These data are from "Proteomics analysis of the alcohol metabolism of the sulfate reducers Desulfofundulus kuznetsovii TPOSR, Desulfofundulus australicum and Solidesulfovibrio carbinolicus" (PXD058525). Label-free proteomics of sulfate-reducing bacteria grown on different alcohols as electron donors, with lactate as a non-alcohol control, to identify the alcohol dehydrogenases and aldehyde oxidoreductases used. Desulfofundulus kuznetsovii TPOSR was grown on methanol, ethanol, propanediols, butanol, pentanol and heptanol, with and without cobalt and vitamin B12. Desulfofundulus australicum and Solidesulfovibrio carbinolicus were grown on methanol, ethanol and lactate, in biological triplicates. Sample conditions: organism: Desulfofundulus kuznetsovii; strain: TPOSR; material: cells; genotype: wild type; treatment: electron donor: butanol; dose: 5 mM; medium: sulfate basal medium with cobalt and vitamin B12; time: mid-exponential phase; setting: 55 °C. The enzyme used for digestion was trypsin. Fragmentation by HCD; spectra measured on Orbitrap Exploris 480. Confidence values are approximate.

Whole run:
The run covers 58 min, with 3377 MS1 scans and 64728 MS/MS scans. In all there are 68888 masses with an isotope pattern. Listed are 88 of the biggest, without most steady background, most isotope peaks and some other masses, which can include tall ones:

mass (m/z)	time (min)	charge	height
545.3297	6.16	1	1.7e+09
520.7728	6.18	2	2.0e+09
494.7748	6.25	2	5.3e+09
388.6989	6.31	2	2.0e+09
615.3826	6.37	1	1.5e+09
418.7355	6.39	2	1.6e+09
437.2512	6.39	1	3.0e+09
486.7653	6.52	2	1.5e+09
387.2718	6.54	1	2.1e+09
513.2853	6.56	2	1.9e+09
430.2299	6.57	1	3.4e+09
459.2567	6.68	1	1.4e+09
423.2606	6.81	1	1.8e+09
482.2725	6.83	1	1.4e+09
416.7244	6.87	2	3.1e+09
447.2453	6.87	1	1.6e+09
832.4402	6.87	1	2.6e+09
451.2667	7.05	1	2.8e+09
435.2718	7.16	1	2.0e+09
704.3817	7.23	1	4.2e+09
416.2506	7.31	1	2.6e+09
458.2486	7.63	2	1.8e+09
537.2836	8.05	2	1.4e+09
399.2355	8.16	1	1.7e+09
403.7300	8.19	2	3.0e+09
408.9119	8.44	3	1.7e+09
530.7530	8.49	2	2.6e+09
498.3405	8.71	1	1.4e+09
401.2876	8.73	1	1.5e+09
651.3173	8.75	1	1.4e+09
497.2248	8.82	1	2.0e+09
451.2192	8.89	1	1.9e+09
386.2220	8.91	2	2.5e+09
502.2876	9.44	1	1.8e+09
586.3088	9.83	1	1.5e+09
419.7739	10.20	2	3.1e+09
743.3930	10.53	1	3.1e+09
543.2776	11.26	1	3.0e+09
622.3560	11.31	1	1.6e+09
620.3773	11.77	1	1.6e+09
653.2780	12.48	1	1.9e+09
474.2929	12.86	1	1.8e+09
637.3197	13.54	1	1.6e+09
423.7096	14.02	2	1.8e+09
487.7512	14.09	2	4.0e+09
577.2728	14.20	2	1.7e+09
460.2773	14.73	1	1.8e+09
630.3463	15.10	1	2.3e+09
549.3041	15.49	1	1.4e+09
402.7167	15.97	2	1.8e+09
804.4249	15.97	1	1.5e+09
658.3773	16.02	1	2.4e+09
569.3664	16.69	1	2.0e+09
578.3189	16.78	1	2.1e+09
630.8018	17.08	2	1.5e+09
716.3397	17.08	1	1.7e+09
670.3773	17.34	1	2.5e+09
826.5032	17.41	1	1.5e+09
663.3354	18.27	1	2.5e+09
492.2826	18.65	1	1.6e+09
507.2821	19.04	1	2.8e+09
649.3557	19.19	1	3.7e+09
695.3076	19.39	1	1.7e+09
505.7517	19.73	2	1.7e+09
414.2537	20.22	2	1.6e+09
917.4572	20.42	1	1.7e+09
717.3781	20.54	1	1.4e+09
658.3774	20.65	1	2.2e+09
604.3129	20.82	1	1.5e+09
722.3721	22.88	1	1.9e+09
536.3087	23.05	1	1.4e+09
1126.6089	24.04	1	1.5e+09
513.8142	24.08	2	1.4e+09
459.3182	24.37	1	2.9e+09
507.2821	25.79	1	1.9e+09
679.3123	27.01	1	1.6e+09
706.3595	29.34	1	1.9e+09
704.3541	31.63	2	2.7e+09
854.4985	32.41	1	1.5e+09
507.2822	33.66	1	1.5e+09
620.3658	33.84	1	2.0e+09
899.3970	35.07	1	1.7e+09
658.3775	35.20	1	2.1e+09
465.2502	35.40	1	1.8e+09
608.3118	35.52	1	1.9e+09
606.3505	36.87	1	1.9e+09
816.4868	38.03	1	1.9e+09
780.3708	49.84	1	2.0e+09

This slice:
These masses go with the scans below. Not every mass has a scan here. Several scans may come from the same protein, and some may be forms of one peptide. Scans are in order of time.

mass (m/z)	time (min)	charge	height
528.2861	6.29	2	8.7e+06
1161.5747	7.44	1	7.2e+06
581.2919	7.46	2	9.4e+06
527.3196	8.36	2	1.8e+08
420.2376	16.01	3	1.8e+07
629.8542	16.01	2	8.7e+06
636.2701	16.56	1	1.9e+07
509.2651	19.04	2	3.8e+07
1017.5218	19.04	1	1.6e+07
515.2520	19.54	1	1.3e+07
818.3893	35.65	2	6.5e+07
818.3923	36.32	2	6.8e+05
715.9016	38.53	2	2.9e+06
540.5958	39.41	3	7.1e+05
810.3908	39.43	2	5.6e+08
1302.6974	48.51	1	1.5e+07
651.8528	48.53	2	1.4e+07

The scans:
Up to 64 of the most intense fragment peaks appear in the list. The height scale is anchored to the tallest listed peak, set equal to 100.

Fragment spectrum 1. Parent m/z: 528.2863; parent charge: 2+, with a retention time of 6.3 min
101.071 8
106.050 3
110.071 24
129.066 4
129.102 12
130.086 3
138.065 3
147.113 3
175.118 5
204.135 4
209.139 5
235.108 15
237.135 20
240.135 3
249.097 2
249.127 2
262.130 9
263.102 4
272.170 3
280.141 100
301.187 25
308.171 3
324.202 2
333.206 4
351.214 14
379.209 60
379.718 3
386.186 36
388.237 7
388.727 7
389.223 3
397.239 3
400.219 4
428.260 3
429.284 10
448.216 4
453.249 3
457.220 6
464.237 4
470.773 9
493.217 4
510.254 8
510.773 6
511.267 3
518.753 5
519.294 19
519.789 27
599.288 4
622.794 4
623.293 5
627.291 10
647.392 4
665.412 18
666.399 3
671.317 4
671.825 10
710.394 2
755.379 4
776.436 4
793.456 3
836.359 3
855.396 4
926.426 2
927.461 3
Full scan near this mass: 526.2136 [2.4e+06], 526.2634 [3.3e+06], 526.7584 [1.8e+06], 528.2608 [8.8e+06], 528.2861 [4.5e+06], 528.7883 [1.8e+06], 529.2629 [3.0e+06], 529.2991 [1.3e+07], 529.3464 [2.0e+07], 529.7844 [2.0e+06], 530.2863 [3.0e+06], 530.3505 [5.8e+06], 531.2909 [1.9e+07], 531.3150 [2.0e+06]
Putative peptide: DFQHVKPGK
Chance of being right: 99%
Not ruled out: -
From: Elongation factor P (efp, A0A1M6GIG3, Desulfofundulus thermosubterraneus)
Fragment assignments: 101.071 = Q immonium, 110.071 = H immonium, 129.102 = y1-H2O, 130.086 = y1-NH3, 147.113 = y1, 204.135 = y2, 235.108 = a2, 263.102 = b2, 301.187 = y3, 333.206 = y6++, 388.727 = y7-NH3++, 397.239 = y7++, 429.284 = y4, 470.773 = y8++, 627.291 = b5, 665.412 = y6, 755.379 = b6, 776.436 = y7-NH3, 793.456 = y7

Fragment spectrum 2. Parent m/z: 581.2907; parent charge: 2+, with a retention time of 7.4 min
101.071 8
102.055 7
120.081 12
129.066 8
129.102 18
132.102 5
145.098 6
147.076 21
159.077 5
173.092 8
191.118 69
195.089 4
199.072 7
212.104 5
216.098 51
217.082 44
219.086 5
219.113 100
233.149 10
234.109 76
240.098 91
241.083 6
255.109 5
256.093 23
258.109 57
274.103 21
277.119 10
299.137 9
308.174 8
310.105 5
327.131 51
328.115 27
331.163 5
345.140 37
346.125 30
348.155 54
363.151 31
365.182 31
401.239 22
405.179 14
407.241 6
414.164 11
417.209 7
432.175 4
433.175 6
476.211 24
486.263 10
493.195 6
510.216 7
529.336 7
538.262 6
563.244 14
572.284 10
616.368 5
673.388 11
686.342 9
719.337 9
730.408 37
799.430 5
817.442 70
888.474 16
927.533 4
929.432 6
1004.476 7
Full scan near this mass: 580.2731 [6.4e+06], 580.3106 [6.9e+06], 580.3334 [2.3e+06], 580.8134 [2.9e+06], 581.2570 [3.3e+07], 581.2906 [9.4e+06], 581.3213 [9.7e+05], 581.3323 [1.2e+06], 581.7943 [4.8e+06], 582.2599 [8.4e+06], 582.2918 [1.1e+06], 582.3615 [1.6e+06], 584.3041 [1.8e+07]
Putative peptide: GDTASGGSKPATL
Chance of being right: 99%
Not ruled out: -
From: Elongation factor P (efp, A0A1M6GIG3, Desulfofundulus thermosubterraneus)
Fragment assignments: 132.102 = y1, 216.098 = ASG internal, 233.149 = y2, 256.093 = b3-H2O, 274.103 = b3, 327.131 = b4-H2O, 345.140 = b4, 401.239 = y4, 414.164 = b5-H2O, 432.175 = b5, 486.263 = y11-H2O++, 529.336 = y5, 572.284 = precursor-H2O++, 616.368 = y6, 673.388 = y7, 730.408 = y8, 799.430 = y9-H2O, 817.442 = y9, 888.474 = y10, 929.432 = b11

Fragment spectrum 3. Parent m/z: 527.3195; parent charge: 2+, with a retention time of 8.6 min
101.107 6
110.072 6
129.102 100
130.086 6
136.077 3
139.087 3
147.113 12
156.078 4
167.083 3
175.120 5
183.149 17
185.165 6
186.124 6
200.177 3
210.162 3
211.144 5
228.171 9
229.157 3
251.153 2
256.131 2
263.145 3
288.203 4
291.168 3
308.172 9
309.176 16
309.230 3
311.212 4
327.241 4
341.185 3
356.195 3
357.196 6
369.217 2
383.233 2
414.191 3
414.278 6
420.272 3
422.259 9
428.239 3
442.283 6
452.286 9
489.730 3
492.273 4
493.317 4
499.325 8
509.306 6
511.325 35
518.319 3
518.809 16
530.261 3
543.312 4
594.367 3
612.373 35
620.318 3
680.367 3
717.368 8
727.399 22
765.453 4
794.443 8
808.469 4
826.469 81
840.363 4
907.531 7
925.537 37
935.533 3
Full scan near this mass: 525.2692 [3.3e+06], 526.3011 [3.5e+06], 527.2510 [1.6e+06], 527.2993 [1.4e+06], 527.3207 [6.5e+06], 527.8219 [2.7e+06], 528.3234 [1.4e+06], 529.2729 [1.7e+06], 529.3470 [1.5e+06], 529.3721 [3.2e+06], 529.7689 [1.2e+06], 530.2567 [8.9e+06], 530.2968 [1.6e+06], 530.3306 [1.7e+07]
Putative peptide: KVVDTPPGIK
Chance of being right: 99%
Not ruled out: -
From: Elongation factor P (efp, A0A1M6GIG3, Desulfofundulus thermosubterraneus)
Fragment assignments: 101.107 = a1, 129.102 = y1-H2O, 130.086 = y1-NH3, 147.113 = y1, 200.177 = a2, 210.162 = b2-H2O, 211.144 = b2-NH3, 228.171 = b2, 309.230 = b3-H2O, 327.241 = b3, 369.217 = b7++, 511.325 = y5, 518.319 = precursor-H2O++, 518.809 = precursor-NH3++, 543.312 = b5, 594.367 = y6-H2O, 612.373 = y6, 727.399 = y7, 794.443 = b8, 826.469 = y8, 907.531 = b9, 925.537 = y9

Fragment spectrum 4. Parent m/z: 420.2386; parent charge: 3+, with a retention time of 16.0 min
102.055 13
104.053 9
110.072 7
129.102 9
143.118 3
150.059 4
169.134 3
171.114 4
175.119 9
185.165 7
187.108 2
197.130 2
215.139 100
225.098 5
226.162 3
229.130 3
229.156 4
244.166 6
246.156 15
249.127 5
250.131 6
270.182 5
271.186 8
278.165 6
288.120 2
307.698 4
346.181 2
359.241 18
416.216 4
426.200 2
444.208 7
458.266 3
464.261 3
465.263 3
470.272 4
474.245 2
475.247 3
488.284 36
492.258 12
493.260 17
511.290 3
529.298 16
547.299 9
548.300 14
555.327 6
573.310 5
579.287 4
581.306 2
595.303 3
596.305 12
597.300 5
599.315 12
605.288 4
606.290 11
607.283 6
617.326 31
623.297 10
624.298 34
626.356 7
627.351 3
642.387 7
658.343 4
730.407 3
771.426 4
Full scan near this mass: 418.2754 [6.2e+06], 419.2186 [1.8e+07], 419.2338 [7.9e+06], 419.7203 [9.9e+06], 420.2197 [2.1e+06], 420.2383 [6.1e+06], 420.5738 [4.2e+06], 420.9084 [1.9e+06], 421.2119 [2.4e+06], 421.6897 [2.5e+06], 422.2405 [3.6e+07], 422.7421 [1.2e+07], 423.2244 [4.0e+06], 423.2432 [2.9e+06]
Putative peptide: IKESALEEIAR
Chance of being right: 99%
Not ruled out: -
From: ATP synthase subunit b (atpF, A0A1M6HP03, Desulfofundulus thermosubterraneus)
Fragment assignments: 102.055 = E immonium, 175.119 = y1, 229.130 = y2-NH3, 246.156 = y2, 288.120 = ESA internal, 359.241 = y3, 416.216 = KESA internal, 458.266 = b4, 470.272 = y4-H2O, 488.284 = y4, 511.290 = b5-H2O, 529.298 = b5, 573.310 = y10++, 599.315 = y5-H2O, 617.326 = y5, 642.387 = b6, 730.407 = y6, 771.426 = b7

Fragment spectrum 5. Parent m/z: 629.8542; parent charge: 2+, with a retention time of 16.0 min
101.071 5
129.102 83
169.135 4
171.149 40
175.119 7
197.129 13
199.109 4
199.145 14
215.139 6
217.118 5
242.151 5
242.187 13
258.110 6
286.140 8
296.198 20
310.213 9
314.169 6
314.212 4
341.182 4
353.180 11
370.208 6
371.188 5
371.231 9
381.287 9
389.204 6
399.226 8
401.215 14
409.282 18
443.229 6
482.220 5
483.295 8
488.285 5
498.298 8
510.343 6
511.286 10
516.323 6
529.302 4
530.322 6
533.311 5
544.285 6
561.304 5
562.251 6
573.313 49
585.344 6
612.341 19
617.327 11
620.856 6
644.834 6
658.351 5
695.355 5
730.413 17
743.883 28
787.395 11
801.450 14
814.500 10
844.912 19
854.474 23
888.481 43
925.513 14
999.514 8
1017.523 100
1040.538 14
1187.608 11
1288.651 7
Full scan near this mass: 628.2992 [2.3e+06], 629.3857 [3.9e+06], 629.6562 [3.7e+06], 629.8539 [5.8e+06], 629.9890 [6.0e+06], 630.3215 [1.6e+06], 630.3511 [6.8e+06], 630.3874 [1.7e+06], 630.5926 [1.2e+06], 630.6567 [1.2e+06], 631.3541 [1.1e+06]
The same neutral mass as scan 4, in a different charge state and at about the same time. Shared peaks include that scan's b5, y1, y4, y5, y6 and y10++.
Putative peptide: IKESALEEIAR
Chance of being right: 99%
Not ruled out: -
From: ATP synthase subunit b (atpF, A0A1M6HP03, Desulfofundulus thermosubterraneus)
Fragment assignments: 175.119 = y1, 242.187 = b2, 371.231 = b3, 488.285 = y4, 511.286 = b5-H2O, 529.302 = b5, 573.313 = y10++, 617.327 = y5, 620.856 = precursor-H2O++, 730.413 = y6, 801.450 = y7, 888.481 = y8, 999.514 = y9-H2O, 1017.523 = y9

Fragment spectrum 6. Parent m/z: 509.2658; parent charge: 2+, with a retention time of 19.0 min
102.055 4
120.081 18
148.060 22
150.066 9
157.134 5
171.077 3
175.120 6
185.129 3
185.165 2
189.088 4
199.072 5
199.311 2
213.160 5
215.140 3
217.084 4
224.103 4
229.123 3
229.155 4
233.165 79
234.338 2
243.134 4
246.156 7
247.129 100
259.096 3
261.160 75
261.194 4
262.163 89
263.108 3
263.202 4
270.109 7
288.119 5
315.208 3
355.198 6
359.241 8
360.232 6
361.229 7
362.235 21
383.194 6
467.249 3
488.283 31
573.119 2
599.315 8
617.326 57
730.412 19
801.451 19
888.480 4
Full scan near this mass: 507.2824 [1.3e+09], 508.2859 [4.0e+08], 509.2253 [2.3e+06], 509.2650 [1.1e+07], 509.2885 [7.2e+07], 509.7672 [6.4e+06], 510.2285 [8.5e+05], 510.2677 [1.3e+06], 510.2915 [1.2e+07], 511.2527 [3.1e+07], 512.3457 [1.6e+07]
Against scan 5, this peptide measures about 241.18 Da lighter. The peaks in common include scan 5's y1, y4, y5, y6, y7 and y8. Shifted by that mass: scan 5's b5 to 288.119 (b3 here).
Putative peptide: ESALEEIAR
Chance of being right: 99%
Not ruled out: -
From: ATP synthase subunit b (atpF, A0A1M6HP03, Desulfofundulus thermosubterraneus)
Fragment assignments: 102.055 = a1, 175.120 = y1, 189.088 = a2, 199.072 = b2-H2O, 217.084 = b2, 246.156 = y2, 270.109 = b3-H2O, 288.119 = b3, 359.241 = y3, 383.194 = b4-H2O, 488.283 = y4, 599.315 = y5-H2O, 617.326 = y5, 730.412 = y6, 801.451 = y7, 888.480 = y8

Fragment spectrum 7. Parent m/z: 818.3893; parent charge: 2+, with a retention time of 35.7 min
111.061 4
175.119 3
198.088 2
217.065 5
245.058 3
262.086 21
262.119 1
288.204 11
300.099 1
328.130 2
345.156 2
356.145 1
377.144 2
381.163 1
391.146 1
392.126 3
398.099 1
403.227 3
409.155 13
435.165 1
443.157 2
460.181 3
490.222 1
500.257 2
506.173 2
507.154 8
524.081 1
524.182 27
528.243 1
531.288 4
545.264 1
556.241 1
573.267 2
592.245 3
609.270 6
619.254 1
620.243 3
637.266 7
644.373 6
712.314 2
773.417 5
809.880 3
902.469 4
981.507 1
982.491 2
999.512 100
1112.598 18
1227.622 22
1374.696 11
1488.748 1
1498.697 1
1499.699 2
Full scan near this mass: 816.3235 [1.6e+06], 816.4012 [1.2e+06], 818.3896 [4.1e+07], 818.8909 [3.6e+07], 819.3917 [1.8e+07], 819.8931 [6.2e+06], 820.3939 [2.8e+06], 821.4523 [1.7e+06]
Putative peptide: M[Oxidation]NFDLPEELQDIR
Chance of being right: 99%
Not ruled out: -
From: Glutaryl-CoA dehydrogenase (Non-decarboxylating) (SAMN02745219_00003, A0A1M6A4N6, Desulfofundulus thermosubterraneus)
Fragment assignments: 175.119 = y1, 198.088 = b2-CH4SO, 245.058 = b2-NH3, 262.086 = b2, 262.119 = NF internal, 288.204 = y2, 345.156 = b3-CH4SO, 356.145 = PEE internal, 377.144 = NFD internal, 381.163 = a3, 391.146 = b3-H2O, 392.126 = b3-NH3, 403.227 = y3, 409.155 = b3, 460.181 = b4-CH4SO, 500.257 = y8++, 506.173 = b4-H2O, 507.154 = b4-NH3, 524.182 = b4, 531.288 = y4, 573.267 = b5-CH4SO, 609.270 = a5, 619.254 = b5-H2O, 620.243 = b5-NH3, 637.266 = b5, 644.373 = y5, 712.314 = PEELQD internal, 773.417 = y6, 809.880 = precursor-NH3++, 981.507 = y8-H2O, 982.491 = y8-NH3, 999.512 = y8, 1112.598 = y9, 1227.622 = y10, 1374.696 = y11, 1488.748 = y12

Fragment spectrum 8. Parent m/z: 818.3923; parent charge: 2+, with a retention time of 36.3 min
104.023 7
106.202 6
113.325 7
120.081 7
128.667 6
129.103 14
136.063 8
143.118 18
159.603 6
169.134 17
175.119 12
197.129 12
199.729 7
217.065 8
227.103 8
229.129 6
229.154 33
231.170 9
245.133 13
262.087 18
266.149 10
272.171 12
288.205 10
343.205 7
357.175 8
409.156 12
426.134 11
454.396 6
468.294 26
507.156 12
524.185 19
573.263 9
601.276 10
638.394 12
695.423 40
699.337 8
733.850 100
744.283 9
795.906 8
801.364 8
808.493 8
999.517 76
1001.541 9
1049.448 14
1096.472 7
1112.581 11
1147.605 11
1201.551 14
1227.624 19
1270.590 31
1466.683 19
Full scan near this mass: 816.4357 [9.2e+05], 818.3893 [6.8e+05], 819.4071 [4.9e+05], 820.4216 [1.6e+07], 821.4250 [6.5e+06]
The same precursor as scan 7. Shared peaks include scan 7's b2, b3, b4, y1, y2, y8 and y10.
Putative peptide: M[Oxidation]NFDLPEELQDIR
Chance of being right: 99%
Not ruled out: -
From: Glutaryl-CoA dehydrogenase (Non-decarboxylating) (SAMN02745219_00003, A0A1M6A4N6, Desulfofundulus thermosubterraneus)
Fragment assignments: 120.081 = F immonium, 175.119 = y1, 262.087 = b2, 288.205 = y2, 409.156 = b3, 507.156 = b4-NH3, 524.185 = b4, 999.517 = y8, 1227.624 = y10

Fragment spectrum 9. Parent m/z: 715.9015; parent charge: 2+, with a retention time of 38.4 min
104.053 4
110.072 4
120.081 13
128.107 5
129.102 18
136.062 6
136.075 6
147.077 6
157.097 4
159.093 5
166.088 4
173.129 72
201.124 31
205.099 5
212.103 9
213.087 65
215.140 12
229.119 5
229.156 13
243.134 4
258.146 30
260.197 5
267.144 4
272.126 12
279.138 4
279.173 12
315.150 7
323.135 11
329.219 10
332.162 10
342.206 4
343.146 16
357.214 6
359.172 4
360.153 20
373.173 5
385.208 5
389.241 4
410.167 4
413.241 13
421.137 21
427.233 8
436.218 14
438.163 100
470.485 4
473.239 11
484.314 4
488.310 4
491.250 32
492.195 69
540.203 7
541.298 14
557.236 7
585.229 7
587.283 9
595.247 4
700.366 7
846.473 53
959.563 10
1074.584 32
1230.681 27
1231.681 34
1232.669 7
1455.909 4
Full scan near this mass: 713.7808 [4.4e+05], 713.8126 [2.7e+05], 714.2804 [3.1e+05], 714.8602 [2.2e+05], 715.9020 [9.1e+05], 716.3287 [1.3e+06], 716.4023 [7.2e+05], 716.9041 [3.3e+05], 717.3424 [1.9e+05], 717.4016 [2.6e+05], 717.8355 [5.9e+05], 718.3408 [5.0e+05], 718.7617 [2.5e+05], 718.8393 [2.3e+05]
Putative peptide: SIGVDLPNFVELK
Chance of being right: 99%
Not ruled out: -
From: Elongation factor P (efp, A0A1M6GIG3, Desulfofundulus thermosubterraneus)
Fragment assignments: 120.081 = F immonium, 129.102 = y1-H2O, 173.129 = a2, 201.124 = b2, 258.146 = b3, 260.197 = y2, 272.126 = GVD internal, 329.219 = a4, 342.206 = VEL internal, 357.214 = b4, 359.172 = PNF internal, 385.208 = IGVD internal, 389.241 = y3, 488.310 = y4, 587.283 = PNFVE internal, 700.366 = PNFVEL internal, 846.473 = y7, 959.563 = y8, 1074.584 = y9, 1230.681 = y11, 1231.681 = y11 isotope

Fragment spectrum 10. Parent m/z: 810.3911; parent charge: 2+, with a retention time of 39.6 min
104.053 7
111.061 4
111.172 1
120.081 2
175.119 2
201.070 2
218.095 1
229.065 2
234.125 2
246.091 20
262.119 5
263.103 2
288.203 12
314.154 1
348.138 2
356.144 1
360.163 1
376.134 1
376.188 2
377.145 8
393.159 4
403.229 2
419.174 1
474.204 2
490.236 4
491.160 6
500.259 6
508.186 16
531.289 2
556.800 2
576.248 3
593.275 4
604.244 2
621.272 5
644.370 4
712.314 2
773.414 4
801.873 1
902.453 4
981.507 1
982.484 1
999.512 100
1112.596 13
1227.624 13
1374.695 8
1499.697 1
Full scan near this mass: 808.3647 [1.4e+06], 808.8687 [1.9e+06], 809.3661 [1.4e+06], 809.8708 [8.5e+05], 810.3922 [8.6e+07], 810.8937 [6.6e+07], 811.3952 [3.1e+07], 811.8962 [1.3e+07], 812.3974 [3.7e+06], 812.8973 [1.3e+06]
Against scan 7, the neutral mass is about 16.00 Da lighter. Recurring here: scan 7's y4, y5, y6, y8, y8++, y9, y10 and y11. Shifted by that mass: scan 7's b2 to 246.091, b3 to 393.159, b4 to 508.186, b5 to 621.272.
Putative peptide: MNFDLPEELQDIR
Chance of being right: 99%
Not ruled out: -
From: Glutaryl-CoA dehydrogenase (Non-decarboxylating) (SAMN02745219_00003, A0A1M6A4N6, Desulfofundulus thermosubterraneus)
Fragment assignments: 104.053 = M immonium, 120.081 = F immonium, 175.119 = y1, 218.095 = a2, 229.065 = b2-NH3, 234.125 = NF-CO internal, 246.091 = b2, 262.119 = NF internal, 263.103 = FD internal, 288.203 = y2, 356.144 = PEE internal, 376.134 = b3-NH3, 376.188 = FDL internal, 377.145 = NFD internal, 393.159 = b3, 403.229 = y3, 491.160 = b4-NH3, 500.259 = y8++, 508.186 = b4, 531.289 = y4, 556.800 = y9++, 593.275 = a5, 604.244 = b5-NH3, 621.272 = b5, 644.370 = y5, 712.314 = PEELQD internal, 773.414 = y6, 801.873 = precursor-NH3++, 902.453 = y7, 981.507 = y8-H2O, 982.484 = y8-NH3, 999.512 = y8, 1112.596 = y9, 1227.624 = y10, 1374.695 = y11

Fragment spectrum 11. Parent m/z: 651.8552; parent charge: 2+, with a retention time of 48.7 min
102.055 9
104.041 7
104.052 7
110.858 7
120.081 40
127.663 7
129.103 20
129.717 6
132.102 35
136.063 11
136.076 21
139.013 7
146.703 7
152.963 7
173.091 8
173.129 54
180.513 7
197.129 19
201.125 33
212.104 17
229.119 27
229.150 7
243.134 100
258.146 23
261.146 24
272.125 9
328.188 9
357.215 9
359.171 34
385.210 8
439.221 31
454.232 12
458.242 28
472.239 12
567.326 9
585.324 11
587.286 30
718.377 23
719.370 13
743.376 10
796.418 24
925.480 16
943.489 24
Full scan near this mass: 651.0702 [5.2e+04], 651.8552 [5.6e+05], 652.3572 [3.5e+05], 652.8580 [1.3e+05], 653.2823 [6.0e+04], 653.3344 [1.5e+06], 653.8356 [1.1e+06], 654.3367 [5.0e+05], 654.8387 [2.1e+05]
Relative to scan 9, the neutral mass is about 128.09 Da lighter. Recurring here: scan 9's b2, b3 and b4. Moved by the same mass: scan 9's y2 to 132.102 (y1 here), y3 to 261.146 (y2 here), y7 to 718.377 (y6 here).
Putative peptide: SIGVDLPNFVEL
Chance of being right: 99%
Not ruled out: -
From: Elongation factor P (efp, A0A1M6GIG3, Desulfofundulus thermosubterraneus)
Fragment assignments: 102.055 = E immonium, 120.081 = F immonium, 132.102 = y1, 173.129 = a2, 201.125 = b2, 212.104 = PN internal, 229.119 = DL internal, 243.134 = y2-H2O, 258.146 = b3, 261.146 = y2, 272.125 = GVD internal, 328.188 = VDL internal, 357.215 = b4, 359.171 = PNF internal, 385.210 = IGVD internal, 454.232 = b5-H2O, 458.242 = PNFV internal, 472.239 = b5, 585.324 = b6, 587.286 = PNFVE internal, 718.377 = y6, 796.418 = b8, 925.480 = b9-H2O, 943.489 = b9

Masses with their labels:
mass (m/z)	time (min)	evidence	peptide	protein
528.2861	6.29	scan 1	DFQHVKPGK	efp
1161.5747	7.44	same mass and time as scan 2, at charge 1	GDTASGGSKPATL	efp
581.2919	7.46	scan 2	GDTASGGSKPATL	efp
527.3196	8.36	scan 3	KVVDTPPGIK	efp
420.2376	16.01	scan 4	IKESALEEIAR	atpF
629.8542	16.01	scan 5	IKESALEEIAR	atpF
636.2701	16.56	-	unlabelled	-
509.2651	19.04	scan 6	ESALEEIAR	atpF
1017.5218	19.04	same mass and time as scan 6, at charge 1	ESALEEIAR	atpF
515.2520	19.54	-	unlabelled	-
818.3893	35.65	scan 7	M[Oxidation]NFDLPEELQDIR	Glutaryl-CoA dehydrogenase (Non-decarboxylating) (A0A1M6A4N6)
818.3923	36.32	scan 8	M[Oxidation]NFDLPEELQDIR	Glutaryl-CoA dehydrogenase (Non-decarboxylating) (A0A1M6A4N6)
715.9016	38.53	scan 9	SIGVDLPNFVELK	efp
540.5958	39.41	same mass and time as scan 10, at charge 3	MNFDLPEELQDIR	Glutaryl-CoA dehydrogenase (Non-decarboxylating) (A0A1M6A4N6)
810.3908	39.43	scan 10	MNFDLPEELQDIR	Glutaryl-CoA dehydrogenase (Non-decarboxylating) (A0A1M6A4N6)
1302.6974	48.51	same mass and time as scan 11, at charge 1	SIGVDLPNFVEL	efp
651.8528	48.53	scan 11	SIGVDLPNFVEL	efp

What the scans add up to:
- Scans 1, 2, 3, 9 and 11: 5 peptides of Elongation factor P (efp, A0A1M6GIG3, Desulfofundulus thermosubterraneus). These scans cover residues 24-32 and 120-154 of its 185 residues.
- Scans 4, 5 and 6: 2 peptides of ATP synthase subunit b (atpF, A0A1M6HP03, Desulfofundulus thermosubterraneus). These scans cover residues 104-114 of its 164 residues.